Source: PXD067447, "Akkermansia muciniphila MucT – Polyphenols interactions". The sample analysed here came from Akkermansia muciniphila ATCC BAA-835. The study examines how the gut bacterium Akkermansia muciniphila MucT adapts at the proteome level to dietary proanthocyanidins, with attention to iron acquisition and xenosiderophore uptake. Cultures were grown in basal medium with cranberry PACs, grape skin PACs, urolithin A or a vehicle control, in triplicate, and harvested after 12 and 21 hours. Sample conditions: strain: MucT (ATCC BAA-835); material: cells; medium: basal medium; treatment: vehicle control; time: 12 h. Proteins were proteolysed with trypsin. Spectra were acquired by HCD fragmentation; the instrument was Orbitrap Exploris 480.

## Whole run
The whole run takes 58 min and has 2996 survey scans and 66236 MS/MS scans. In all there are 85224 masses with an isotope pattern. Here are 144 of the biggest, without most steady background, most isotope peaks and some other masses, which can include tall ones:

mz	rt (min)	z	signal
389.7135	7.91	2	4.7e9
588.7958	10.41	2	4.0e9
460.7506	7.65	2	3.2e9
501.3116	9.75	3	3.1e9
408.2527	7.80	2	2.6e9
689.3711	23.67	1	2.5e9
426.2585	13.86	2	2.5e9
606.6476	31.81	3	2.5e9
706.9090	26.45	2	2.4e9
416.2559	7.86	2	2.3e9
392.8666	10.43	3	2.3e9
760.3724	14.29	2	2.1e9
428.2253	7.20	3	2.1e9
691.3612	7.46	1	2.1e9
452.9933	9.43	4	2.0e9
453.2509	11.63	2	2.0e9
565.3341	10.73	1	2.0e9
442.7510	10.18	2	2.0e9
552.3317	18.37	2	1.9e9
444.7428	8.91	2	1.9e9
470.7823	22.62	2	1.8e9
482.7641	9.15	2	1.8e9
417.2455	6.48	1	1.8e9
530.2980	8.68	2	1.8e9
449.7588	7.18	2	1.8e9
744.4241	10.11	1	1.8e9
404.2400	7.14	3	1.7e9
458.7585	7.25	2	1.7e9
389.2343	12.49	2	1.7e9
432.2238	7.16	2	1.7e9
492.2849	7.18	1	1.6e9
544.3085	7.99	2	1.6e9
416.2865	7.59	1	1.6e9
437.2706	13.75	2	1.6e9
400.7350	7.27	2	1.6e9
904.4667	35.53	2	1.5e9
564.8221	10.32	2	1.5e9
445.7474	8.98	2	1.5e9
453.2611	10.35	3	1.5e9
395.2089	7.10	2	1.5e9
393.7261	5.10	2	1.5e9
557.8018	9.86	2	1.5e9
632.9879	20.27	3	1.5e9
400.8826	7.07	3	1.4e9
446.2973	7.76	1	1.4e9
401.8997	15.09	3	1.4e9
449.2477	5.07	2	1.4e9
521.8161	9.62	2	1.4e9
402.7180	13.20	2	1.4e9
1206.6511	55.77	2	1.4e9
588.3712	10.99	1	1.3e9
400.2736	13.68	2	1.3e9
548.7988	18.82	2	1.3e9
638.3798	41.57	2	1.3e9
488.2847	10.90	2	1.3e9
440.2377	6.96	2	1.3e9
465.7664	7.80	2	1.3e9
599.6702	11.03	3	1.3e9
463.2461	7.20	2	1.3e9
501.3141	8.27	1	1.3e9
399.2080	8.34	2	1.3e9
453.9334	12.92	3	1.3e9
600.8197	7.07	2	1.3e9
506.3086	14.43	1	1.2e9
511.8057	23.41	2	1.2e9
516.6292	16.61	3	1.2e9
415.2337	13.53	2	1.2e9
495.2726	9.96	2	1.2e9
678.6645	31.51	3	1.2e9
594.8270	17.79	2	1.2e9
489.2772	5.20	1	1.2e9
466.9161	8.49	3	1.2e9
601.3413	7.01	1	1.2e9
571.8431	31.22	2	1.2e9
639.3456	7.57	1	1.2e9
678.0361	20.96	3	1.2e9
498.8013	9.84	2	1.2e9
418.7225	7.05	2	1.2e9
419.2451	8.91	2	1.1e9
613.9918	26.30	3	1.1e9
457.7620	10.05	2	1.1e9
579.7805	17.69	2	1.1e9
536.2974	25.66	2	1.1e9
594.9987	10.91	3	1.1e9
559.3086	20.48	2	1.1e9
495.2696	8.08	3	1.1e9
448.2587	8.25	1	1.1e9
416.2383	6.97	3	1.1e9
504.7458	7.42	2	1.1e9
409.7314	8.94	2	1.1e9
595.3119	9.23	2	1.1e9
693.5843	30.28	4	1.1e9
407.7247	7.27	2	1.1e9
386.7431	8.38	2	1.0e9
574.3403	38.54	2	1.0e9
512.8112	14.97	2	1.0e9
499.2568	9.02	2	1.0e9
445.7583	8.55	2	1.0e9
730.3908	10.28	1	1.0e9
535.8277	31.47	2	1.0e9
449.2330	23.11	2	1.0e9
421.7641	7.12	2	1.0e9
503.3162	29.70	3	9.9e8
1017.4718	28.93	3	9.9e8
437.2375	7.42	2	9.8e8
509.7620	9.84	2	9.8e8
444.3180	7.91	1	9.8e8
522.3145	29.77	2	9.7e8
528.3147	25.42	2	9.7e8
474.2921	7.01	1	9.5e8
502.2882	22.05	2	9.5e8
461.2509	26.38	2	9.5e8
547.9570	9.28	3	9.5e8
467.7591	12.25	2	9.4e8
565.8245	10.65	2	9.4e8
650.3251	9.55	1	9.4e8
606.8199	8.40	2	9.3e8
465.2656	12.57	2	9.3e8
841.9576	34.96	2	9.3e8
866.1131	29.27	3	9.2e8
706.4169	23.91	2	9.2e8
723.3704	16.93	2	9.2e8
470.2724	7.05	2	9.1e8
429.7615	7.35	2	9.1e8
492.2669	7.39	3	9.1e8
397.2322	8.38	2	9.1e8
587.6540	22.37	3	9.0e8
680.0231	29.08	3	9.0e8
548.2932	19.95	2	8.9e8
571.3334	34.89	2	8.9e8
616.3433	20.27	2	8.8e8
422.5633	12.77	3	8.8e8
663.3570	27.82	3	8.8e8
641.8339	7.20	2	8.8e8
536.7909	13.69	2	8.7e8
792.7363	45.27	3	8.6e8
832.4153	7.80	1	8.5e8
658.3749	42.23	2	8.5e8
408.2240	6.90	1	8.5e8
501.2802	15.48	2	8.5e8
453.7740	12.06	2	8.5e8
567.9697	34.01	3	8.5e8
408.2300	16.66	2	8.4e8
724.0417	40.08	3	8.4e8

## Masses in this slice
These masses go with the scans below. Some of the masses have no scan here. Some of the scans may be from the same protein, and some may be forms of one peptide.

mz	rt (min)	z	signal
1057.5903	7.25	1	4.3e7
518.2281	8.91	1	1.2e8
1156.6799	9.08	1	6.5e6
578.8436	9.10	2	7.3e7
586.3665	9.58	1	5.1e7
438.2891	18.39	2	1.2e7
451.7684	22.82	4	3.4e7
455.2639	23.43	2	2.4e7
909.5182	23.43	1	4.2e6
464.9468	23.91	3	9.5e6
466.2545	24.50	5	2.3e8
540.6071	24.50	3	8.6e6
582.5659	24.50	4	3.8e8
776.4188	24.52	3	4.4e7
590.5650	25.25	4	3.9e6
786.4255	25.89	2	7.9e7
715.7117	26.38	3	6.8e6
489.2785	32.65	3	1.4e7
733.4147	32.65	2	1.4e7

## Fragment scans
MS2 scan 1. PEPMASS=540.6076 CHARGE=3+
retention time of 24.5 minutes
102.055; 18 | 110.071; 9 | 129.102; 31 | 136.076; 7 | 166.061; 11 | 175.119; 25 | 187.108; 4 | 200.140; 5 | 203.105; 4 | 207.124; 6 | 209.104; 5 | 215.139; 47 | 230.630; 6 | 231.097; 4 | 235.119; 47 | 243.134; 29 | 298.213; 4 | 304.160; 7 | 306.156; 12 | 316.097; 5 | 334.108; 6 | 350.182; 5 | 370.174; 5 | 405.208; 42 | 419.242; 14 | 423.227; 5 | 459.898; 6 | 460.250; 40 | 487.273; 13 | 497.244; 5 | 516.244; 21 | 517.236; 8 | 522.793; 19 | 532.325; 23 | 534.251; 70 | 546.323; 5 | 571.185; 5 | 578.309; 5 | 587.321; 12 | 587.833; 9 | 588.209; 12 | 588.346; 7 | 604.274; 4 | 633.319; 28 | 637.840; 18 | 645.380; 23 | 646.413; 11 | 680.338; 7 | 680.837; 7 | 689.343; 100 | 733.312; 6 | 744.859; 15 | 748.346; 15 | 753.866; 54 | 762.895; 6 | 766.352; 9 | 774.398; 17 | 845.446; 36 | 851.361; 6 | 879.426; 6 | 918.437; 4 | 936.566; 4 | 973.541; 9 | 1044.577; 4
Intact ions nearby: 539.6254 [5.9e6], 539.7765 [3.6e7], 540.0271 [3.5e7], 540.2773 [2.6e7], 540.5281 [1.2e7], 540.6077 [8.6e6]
Peak identities: 175.119: y1 | 460.250: y4 | 230.630: y4 2+ | 588.346: y5 | 845.446: y8 | 423.227: y8 2+ | 973.541: y9 | 487.273: y9 2+ | 1044.577: y10 | 522.793: y10 2+ | 587.321: y11 2+ | 637.840: y12 2+ | 689.343: y13 2+ | 459.898: y13 3+ | 753.866: y14 2+ | 243.134: b2 | 578.309: y11-H2O 2+ | 680.338: y13-H2O 2+ | 680.837: y13-NH3 2+ | 744.859: y14-H2O 2+ | 215.139: a2 | 200.140: internal AK | 231.097: internal TE | 316.097: internal ECT-H2O | 334.108: internal ECT | 102.055: immonium E
Top candidate: LECTEAKAEGKPTSR - 0.99
Source protein: Large ribosomal subunit protein bL33 (rpmG, B2ULP6)

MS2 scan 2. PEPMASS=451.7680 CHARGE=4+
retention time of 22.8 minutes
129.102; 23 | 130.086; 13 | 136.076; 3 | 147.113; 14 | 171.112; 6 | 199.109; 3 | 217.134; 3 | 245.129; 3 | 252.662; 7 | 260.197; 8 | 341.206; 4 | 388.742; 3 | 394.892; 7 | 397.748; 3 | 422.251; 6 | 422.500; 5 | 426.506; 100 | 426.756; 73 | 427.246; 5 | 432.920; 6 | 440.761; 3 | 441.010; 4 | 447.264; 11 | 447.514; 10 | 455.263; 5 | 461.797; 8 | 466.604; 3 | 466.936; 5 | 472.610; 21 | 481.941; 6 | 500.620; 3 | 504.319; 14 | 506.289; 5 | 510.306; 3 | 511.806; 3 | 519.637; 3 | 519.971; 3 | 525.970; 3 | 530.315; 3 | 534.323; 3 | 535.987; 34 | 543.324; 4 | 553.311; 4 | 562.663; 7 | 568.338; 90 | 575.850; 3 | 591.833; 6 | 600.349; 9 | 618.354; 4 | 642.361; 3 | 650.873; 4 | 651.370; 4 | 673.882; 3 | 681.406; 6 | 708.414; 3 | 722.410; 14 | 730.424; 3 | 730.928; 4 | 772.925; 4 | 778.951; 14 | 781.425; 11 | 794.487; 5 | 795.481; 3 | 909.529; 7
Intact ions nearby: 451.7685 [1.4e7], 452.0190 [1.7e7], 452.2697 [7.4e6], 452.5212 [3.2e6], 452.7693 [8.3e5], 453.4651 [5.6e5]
Peak identities: 147.113: y1 | 260.197: y2 | 504.319: y4 | 252.662: y4 2+ | 618.354: y5 | 781.425: y6 | 909.529: y7 | 455.263: y7 2+ | 511.806: y8 2+ | 575.850: y9 2+ | 427.246: y10 3+ | 535.987: y13 3+ | 568.338: y14 3+ | 426.506: y14 4+ | 199.109: b2 | 650.873: b11 2+ | 466.604: b12 3+ | 772.925: b13 2+ | 553.311: b14 3+ | 129.102: y1-H2O | 130.086: y1-NH3 | 642.361: b11-NH3 2+ | 171.112: a2 | 447.264: p-H2O 4+ | 447.514: p-NH3 4+ | 217.134: internal PF-CO | 245.129: internal PF | 681.406: internal PGRLEK | 136.076: immonium Y | 426.756: y14 4+ isotope | 651.370: b11 2+ isotope
Top candidate: TPGRLEKIKYNPFLK - 0.99
Source protein: Large ribosomal subunit protein bL33 (rpmG, B2ULP6)

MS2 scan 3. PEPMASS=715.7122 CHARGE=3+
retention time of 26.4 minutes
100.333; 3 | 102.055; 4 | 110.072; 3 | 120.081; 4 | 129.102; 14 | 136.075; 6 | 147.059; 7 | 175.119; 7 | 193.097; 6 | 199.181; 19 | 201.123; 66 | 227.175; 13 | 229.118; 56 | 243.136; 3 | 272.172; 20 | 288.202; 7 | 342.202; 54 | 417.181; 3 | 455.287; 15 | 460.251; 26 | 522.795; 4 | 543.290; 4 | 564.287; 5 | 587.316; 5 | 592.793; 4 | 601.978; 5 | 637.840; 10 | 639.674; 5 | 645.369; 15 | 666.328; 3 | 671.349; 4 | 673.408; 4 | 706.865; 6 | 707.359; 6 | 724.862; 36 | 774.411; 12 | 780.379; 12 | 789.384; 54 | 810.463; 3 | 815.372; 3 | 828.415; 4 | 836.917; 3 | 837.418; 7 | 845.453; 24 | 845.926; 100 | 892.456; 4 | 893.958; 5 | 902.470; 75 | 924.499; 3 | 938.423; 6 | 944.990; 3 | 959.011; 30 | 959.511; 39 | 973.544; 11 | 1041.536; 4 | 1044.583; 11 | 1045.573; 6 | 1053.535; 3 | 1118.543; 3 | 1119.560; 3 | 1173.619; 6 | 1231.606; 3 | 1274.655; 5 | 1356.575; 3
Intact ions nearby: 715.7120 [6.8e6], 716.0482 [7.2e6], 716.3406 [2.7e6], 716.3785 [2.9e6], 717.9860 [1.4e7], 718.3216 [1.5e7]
Compared with scan 1, this peptide measures about 525.31 Da heavier. Recurring here: scan 1's y1, y4, y8, y9, y10, y10 2+, y11 2+ and y12 2+.
Peak identities: 175.119: y1 | 460.251: y4 | 645.369: y6 | 774.411: y7 | 845.453: y8 | 973.544: y9 | 1044.583: y10 | 522.795: y10 2+ | 1173.619: y11 | 587.316: y11 2+ | 637.840: y12 2+ | 724.862: y13 2+ | 789.384: y14 2+ | 845.926: y15 2+ | 902.470: y16 2+ | 601.978: y16 3+ | 959.011: y17 2+ | 639.674: y17 3+ | 229.118: b2 | 342.202: b3 | 455.287: b4 | 828.415: y8-NH3 | 780.379: y14-H2O 2+ | 836.917: y15-H2O 2+ | 837.418: y15-NH3 2+ | 893.958: y16-NH3 2+ | 201.123: a2 | 199.181: internal II-CO | 227.175: internal II | 243.136: internal LE | 417.181: internal LEC(+71.04) | 102.055: immonium E | 959.511: y17 2+ isotope
Top candidate: DIIILEC(+71.04)TEAKAEGKPTSR - 0.90
Source protein: Large ribosomal subunit protein bL33 (rpmG, B2ULP6)

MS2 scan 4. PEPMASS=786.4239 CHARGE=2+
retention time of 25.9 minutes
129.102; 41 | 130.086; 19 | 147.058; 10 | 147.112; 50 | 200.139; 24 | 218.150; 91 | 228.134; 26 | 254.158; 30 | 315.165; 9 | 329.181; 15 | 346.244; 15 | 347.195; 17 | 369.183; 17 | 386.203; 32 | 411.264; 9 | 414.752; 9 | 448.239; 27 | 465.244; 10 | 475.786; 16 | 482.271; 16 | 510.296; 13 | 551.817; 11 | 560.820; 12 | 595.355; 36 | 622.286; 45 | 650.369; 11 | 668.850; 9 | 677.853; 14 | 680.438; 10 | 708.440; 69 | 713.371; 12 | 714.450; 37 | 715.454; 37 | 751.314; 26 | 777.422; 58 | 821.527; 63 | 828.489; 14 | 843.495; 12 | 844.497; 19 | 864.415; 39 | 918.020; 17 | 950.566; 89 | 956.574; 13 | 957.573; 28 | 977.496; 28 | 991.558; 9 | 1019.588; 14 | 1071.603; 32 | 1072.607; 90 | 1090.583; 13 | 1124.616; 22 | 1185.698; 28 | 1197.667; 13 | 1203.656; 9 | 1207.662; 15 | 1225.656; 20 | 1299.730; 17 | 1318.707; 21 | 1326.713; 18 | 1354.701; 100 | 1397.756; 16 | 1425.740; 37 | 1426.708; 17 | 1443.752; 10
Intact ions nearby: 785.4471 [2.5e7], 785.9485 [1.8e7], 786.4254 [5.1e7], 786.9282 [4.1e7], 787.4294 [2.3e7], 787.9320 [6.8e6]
Peak identities: 147.112: y1 | 218.150: y2 | 347.195: y3 | 448.239: y4 | 622.286: y5 | 864.415: y7 | 977.496: y8 | 1090.583: y9 | 1203.656: y10 | 254.158: b2 | 369.183: b3 | 482.271: b4 | 595.355: b5 | 708.440: b6 | 821.527: b7 | 411.264: b7 2+ | 950.566: b8 | 475.786: b8 2+ | 1124.616: b9 | 1225.656: b10 | 1354.701: b11 | 677.853: b11 2+ | 1425.740: b12 | 713.371: b12 2+ | 129.102: y1-H2O | 130.086: y1-NH3 | 200.139: y2-H2O | 329.181: y3-H2O | 465.244: b4-NH3 | 1207.662: b10-H2O | 668.850: b11-H2O 2+ | 1197.667: a10 | 1326.713: a11 | 777.422: p-H2O 2+
Top candidate: PRDIIILEC(+71.04)TEAK - 0.90
Source protein: Large ribosomal subunit protein bL33 (rpmG, B2ULP6)

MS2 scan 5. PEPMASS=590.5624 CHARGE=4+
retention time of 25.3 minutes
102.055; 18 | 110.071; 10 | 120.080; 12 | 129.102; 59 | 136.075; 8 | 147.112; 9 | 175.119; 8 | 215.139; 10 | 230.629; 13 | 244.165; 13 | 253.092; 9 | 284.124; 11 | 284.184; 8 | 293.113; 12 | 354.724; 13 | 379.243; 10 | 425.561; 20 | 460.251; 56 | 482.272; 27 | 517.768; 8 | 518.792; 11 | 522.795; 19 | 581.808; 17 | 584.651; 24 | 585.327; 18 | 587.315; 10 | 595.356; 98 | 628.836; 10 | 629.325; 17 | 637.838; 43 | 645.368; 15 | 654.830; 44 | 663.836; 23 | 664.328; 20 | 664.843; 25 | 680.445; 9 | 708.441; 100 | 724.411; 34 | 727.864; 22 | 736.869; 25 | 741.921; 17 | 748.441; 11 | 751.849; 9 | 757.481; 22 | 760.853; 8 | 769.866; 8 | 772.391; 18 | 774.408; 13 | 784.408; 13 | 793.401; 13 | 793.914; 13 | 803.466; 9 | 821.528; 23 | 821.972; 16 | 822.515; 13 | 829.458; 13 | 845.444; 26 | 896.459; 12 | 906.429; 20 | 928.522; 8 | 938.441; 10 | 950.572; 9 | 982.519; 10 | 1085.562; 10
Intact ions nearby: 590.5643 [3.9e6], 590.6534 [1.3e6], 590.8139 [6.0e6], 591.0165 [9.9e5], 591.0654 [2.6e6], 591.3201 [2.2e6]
Relative to scan 1, this peptide measures about 739.42 Da heavier. Shared peaks include scan 1's y1, y4, y4 2+, y8, y10 2+, y11 2+ and y12 2+.
Peak identities: 175.119: y1 | 460.251: y4 | 230.629: y4 2+ | 645.368: y6 | 774.408: y7 | 845.444: y8 | 522.795: y10 2+ | 587.315: y11 2+ | 637.838: y12 2+ | 425.561: y12 3+ | 769.866: y14 2+ | 482.272: b4 | 595.356: b5 | 708.441: b6 | 354.724: b6 2+ | 821.528: b7 | 950.572: b8 | 1085.562: b9 | 628.836: y12-H2O 2+ | 629.325: y12-NH3 2+ | 760.853: y14-H2O 2+ | 784.408: b14-H2O 2+ | 680.445: a6 | 102.055: immonium E
Top candidate: PRDIIILEC(+31.99)TEAKAEGKPTSR - 0.90
Source protein: Large ribosomal subunit protein bL33 (rpmG, B2ULP6)

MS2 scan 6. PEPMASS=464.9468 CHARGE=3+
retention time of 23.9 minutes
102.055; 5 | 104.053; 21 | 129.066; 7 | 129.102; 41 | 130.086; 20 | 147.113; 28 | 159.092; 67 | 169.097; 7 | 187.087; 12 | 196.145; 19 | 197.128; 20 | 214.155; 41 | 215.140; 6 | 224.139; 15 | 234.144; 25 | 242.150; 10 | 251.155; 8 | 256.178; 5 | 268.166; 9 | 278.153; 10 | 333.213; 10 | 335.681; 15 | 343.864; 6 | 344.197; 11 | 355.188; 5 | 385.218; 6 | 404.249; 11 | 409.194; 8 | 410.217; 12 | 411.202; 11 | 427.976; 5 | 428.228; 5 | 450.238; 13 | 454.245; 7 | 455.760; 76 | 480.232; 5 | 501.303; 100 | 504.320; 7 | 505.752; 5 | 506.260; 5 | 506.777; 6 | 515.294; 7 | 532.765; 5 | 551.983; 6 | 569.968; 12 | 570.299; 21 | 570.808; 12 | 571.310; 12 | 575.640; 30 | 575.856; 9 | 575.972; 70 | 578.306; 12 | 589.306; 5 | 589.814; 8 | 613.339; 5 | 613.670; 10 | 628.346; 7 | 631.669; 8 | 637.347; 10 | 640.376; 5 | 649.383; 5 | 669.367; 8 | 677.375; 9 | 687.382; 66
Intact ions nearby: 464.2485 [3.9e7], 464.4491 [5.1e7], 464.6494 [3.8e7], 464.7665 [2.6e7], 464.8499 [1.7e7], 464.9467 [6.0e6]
Compared with scan 2, this peptide measures about 411.22 Da lighter. The peaks in common include that scan's y1, y4 and y9 2+.
Peak identities: 147.113: y1 | 504.320: y4 | 575.856: y9 2+ | 640.376: y10 2+ | 129.102: y1-H2O | 130.086: y1-NH3 | 234.144: b4-NH3 2+ | 215.140: a2 | 102.055: immonium E
Top candidate: LEKIKYNPFLK - 0.90
Source protein: Large ribosomal subunit protein bL33 (rpmG, B2ULP6)
Likely interfering peptide: QIWPAVSK [z=2] - 242.150: b2 | 333.213: y3 | 404.249: y4 | 428.228: b3 | 501.303: y5 | 687.382: y6

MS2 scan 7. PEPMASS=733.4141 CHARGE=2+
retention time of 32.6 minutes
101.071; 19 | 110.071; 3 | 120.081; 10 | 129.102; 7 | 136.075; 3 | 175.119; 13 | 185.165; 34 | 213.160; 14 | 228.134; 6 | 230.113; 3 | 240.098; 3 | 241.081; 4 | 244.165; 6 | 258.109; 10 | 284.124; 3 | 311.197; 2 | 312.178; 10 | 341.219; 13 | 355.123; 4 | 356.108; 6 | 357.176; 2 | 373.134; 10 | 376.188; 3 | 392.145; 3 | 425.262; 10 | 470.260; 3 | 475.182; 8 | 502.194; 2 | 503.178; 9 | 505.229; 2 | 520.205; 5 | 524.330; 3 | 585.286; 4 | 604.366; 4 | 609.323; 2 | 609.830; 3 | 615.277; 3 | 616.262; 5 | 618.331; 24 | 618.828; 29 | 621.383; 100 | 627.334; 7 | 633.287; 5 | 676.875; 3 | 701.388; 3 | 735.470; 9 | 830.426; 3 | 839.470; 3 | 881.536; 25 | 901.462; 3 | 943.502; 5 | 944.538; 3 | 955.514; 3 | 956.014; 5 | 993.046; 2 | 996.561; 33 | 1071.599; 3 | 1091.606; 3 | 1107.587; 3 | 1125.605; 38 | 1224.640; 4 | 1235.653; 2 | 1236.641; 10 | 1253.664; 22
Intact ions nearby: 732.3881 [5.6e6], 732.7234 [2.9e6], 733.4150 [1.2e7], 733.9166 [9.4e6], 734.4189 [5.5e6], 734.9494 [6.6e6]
Peak identities: 175.119: y1 | 312.178: y2 | 425.262: y3 | 524.330: y4 | 621.383: y5 | 881.536: y7 | 996.561: y8 | 1125.605: y9 | 1253.664: y10 | 627.334: y10 2+ | 676.875: y11 2+ | 213.160: b2 | 341.219: b3 | 470.260: b4 | 585.286: b5 | 1107.587: y9-H2O | 1235.653: y10-H2O | 1236.641: y10-NH3 | 618.331: y10-H2O 2+ | 618.828: y10-NH3 2+ | 185.165: a2 | 228.134: internal VQ | 230.113: internal QE-CO | 240.098: internal QE-H2O | 258.109: internal QE | 355.123: internal QED-H2O | 357.176: internal VQE | 373.134: internal QED | 376.188: internal DFL | 392.145: internal EDF | 505.229: internal EDFL | 520.205: internal QEDF | 101.071: immonium Q | 110.071: immonium H | 120.081: immonium F
Top candidate: LVQEDFLPVLHR - 0.99
Source protein: tRNA (guanine-N(7)-)-methyltransferase (trmB, B2UMR3)

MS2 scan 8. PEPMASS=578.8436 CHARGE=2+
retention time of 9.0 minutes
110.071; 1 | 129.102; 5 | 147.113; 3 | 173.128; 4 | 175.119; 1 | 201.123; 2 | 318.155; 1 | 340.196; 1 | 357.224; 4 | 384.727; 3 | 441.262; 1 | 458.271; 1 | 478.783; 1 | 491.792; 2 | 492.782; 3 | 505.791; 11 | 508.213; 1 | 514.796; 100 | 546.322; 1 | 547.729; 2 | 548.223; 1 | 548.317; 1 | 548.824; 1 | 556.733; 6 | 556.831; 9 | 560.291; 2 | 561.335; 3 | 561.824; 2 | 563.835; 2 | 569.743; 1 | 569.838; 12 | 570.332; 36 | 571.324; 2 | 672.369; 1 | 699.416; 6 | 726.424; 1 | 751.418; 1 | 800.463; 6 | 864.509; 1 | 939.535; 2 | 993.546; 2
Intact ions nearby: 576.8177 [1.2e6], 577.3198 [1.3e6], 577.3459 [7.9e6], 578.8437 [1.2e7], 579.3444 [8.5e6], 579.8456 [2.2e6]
Peak identities: 147.113: y1 | 699.416: y6 | 800.463: y7 | 478.783: y8 2+ | 201.123: b2 | 357.224: b3 | 458.271: b4 | 384.727: b7 2+ | 505.791: b9 2+ | 129.102: y1-H2O | 939.535: y8-NH3 | 340.196: b3-NH3 | 751.418: b7-NH3 | 864.509: b8-NH3 | 993.546: b9-NH3 | 173.128: a2 | 569.838: p-H2O 2+ | 570.332: p-NH3 2+
Top candidate: SLRTPGRLEK - 0.99
Source protein: Large ribosomal subunit protein bL33 (rpmG, B2ULP6)

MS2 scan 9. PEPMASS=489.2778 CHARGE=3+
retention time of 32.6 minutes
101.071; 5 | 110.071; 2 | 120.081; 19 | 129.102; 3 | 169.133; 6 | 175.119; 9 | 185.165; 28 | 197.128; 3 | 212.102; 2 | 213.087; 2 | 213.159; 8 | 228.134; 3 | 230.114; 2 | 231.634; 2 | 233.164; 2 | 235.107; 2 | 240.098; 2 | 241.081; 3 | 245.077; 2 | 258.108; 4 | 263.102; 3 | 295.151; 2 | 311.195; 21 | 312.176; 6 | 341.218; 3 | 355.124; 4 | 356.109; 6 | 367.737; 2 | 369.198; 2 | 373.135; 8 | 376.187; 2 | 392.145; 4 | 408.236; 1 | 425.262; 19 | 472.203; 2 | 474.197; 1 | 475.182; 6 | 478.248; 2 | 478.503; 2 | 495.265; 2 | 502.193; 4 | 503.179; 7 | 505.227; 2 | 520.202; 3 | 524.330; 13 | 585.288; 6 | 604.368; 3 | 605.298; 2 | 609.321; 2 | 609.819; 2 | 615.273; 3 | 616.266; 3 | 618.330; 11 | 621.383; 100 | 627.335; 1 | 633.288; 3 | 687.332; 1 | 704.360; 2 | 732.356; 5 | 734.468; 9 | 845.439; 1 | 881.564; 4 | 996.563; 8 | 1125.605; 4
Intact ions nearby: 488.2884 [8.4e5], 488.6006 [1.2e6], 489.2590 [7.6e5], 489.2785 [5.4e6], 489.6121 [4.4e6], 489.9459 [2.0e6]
The same neutral mass as scan 7, at another charge and at about the same time. Recurring here: that scan's y1, y2, y3, y4, y5, y8, y9 and y10 2+.
Peak identities: 175.119: y1 | 312.176: y2 | 425.262: y3 | 524.330: y4 | 621.383: y5 | 311.195: y5 2+ | 734.468: y6 | 367.737: y6 2+ | 996.563: y8 | 1125.605: y9 | 627.335: y10 2+ | 213.159: b2 | 341.218: b3 | 585.288: b5 | 732.356: b6 | 845.439: b7 | 295.151: y2-NH3 | 408.236: y3-NH3 | 618.330: y10-H2O 2+ | 185.165: a2 | 704.360: a6 | 169.133: internal PV-CO | 197.128: internal PV | 228.134: internal VQ | 230.114: internal QE-CO | 235.107: internal DF-CO | 240.098: internal QE-H2O | 245.077: internal ED | 258.108: internal QE | 263.102: internal DF | 355.124: internal QED-H2O | 373.135: internal QED | 376.187: internal DFL | 392.145: internal EDF | 472.203: internal VQED | 505.227: internal EDFL | 520.202: internal QEDF | 101.071: immonium Q | 110.071: immonium H | 120.081: immonium F
Top candidate: LVQEDFLPVLHR - 0.99
Source protein: tRNA (guanine-N(7)-)-methyltransferase (trmB, B2UMR3)

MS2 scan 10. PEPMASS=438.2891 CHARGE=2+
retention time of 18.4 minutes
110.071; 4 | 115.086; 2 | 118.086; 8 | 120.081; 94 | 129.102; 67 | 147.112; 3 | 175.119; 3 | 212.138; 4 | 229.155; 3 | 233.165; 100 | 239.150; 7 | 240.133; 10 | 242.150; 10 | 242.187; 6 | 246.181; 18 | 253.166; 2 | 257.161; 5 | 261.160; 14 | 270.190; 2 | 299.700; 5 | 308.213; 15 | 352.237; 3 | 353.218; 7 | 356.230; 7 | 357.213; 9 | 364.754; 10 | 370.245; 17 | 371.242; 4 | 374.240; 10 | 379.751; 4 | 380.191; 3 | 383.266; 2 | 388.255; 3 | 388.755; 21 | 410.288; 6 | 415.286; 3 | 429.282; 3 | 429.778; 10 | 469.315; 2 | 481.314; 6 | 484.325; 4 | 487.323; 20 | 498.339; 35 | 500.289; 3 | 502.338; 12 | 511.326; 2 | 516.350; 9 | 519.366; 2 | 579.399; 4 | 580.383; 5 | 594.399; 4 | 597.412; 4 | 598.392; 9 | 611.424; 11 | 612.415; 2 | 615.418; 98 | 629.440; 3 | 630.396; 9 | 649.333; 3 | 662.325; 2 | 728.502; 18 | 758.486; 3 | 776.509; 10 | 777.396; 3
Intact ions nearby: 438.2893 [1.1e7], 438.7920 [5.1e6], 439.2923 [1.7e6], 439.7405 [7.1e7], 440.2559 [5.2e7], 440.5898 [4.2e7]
Peak identities: 118.086: y1 | 246.181: y2 | 374.240: y3 | 487.323: y4 | 615.418: y5 | 308.213: y5 2+ | 728.502: y6 | 364.754: y6 2+ | 261.160: b2 | 502.338: b4 | 630.396: b5 | 758.486: b6 | 379.751: b6 2+ | 229.155: y2-NH3 | 356.230: y3-H2O | 357.213: y3-NH3 | 469.315: y4-H2O | 598.392: y5-NH3 | 299.700: y5-NH3 2+ | 371.242: b3-H2O | 484.325: b4-H2O | 233.165: a2 | 429.282: p-H2O 2+ | 429.778: p-NH3 2+ | 242.150: internal LQ | 242.187: internal IK | 257.161: internal QK | 370.245: internal KLQ | 498.339: internal KLQK | 120.081: immonium F
Top candidate: FIKLQKV - 0.99
Source protein: tRNA (guanine-N(7)-)-methyltransferase (trmB, B2UMR3)

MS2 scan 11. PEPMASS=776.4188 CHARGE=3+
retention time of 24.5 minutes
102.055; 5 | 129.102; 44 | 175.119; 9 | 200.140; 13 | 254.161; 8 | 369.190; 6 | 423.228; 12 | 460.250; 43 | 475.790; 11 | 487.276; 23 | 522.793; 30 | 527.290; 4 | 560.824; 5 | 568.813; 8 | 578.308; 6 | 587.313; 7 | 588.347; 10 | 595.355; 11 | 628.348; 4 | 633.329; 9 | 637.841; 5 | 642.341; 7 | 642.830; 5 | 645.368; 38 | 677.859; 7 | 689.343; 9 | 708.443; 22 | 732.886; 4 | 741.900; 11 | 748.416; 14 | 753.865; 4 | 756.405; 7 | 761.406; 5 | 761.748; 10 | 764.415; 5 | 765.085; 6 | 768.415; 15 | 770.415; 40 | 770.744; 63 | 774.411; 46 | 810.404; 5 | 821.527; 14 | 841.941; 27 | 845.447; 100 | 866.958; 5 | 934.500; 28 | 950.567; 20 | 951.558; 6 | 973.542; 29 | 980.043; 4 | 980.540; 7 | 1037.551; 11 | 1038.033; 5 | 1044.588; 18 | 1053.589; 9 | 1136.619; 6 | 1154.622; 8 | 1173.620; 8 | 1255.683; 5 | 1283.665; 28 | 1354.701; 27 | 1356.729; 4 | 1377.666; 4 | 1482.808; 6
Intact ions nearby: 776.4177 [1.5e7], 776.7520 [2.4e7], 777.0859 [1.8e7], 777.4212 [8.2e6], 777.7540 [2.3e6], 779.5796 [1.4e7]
Relative to scan 5, this peptide measures about 31.99 Da lighter. Recurring here: that scan's y1, y4, y6, y7, y8, y10 2+, y11 2+ and y12 2+. Moved by the same mass, divided by the ion's charge: that scan's b9 to 1053.589, y14 2+ to 753.865.
Peak identities: 175.119: y1 | 460.250: y4 | 588.347: y5 | 645.368: y6 | 774.411: y7 | 845.447: y8 | 423.228: y8 2+ | 973.542: y9 | 487.276: y9 2+ | 1044.588: y10 | 522.793: y10 2+ | 1173.620: y11 | 587.313: y11 2+ | 637.841: y12 2+ | 1377.666: y13 | 689.343: y13 2+ | 753.865: y14 2+ | 810.404: y15 2+ | 866.958: y16 2+ | 980.043: y18 2+ | 1037.551: y19 2+ | 254.161: b2 | 369.190: b3 | 595.355: b5 | 708.443: b6 | 821.527: b7 | 950.567: b8 | 475.790: b8 2+ | 1053.589: b9 | 527.290: b9 2+ | 1154.622: b10 | 1283.665: b11 | 642.341: b11 2+ | 1354.701: b12 | 677.859: b12 2+ | 1482.808: b13 | 741.900: b13 2+ | 841.941: b15 2+ | 934.500: b17 2+ | 628.348: y6-NH3 | 756.405: y7-H2O | 578.308: y11-H2O 2+ | 1136.619: b10-H2O | 568.813: b10-H2O 2+ | 633.329: b11-H2O 2+ | 768.415: b14-H2O 2+ | 770.415: p-H2O 3+ | 770.744: p-NH3 3+ | 200.140: internal AK | 102.055: immonium E | 980.540: y18 2+ isotope
Top candidate: PRDIIILECTEAKAEGKPTSR - 0.99
Source protein: Large ribosomal subunit protein bL33 (rpmG, B2ULP6)

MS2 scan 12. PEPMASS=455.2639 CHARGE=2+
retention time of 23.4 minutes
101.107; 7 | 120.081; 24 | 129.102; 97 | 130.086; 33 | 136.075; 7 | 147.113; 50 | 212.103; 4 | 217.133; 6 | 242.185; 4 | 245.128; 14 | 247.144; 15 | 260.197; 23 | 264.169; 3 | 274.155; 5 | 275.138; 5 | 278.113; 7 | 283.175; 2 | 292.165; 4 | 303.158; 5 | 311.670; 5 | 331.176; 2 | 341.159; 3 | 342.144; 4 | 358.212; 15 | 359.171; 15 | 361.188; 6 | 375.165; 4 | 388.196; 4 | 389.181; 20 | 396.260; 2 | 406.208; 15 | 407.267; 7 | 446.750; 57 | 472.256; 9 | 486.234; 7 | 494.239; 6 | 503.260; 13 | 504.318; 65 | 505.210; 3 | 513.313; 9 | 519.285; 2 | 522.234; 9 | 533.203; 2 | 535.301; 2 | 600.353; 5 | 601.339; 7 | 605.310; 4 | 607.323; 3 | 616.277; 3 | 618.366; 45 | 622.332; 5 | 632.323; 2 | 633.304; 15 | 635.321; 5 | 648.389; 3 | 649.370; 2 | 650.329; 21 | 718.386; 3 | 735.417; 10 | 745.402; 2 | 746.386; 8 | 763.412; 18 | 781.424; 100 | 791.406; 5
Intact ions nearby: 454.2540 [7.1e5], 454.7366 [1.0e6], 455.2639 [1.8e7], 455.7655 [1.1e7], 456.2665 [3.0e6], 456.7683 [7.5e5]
Relative to scan 2, the neutral mass is about 894.53 Da lighter. The peaks in common include scan 2's y1, y2, y4, y5 and y6.
Peak identities: 147.113: y1 | 260.197: y2 | 407.267: y3 | 504.318: y4 | 618.366: y5 | 781.424: y6 | 292.165: b2 | 406.208: b3 | 503.260: b4 | 650.329: b5 | 763.412: b6 | 129.102: y1-H2O | 130.086: y1-NH3 | 242.185: y2-H2O | 601.339: y5-NH3 | 274.155: b2-H2O | 275.138: b2-NH3 | 388.196: b3-H2O | 389.181: b3-NH3 | 486.234: b4-NH3 | 632.323: b5-H2O | 633.304: b5-NH3 | 745.402: b6-H2O | 746.386: b6-NH3 | 101.107: a1 | 264.169: a2 | 622.332: a5 | 735.417: a6 | 446.750: p-NH3 2+ | 212.103: internal NP | 217.133: internal PF-CO | 245.128: internal PF | 278.113: internal YN | 358.212: internal PFL | 359.171: internal NPF | 375.165: internal YNP | 472.256: internal NPFL | 522.234: internal YNPF | 120.081: immonium F | 136.075: immonium Y
Top candidate: KYNPFLK - 0.99
Source protein: Large ribosomal subunit protein bL33 (rpmG, B2ULP6)

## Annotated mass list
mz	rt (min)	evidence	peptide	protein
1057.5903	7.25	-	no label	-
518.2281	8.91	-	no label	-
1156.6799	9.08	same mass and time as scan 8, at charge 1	SLRTPGRLEK	rpmG
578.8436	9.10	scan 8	SLRTPGRLEK	rpmG
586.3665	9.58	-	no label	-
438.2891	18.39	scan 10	FIKLQKV	trmB
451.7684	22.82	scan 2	TPGRLEKIKYNPFLK	rpmG
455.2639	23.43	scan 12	KYNPFLK	rpmG
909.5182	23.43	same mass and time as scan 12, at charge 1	KYNPFLK	rpmG
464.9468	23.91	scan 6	LEKIKYNPFLK	rpmG
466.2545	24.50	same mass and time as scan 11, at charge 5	PRDIIILECTEAKAEGKPTSR	rpmG
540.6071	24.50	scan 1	LECTEAKAEGKPTSR	rpmG
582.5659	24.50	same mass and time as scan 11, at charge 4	PRDIIILECTEAKAEGKPTSR	rpmG
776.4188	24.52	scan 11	PRDIIILECTEAKAEGKPTSR	rpmG
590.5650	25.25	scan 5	PRDIIILEC(+31.99)TEAKAEGKPTSR	rpmG
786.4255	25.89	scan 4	PRDIIILEC(+71.04)TEAK	rpmG
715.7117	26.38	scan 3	DIIILEC(+71.04)TEAKAEGKPTSR	rpmG
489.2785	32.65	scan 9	LVQEDFLPVLHR	trmB
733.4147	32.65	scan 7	LVQEDFLPVLHR	trmB

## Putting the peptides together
- Scans 1, 2, 3, 4, 5, 6, 8, 11 and 12: 8 peptides of Large ribosomal subunit protein bL33 (rpmG, B2ULP6). These scans cover residues 2-22 and 31-48 of its 57 residues.
- Scans 7, 9 and 10: 2 peptides of tRNA (guanine-N(7)-)-methyltransferase (trmB, B2UMR3). These scans cover residues 117-128 and 192-198 of its 198 residues.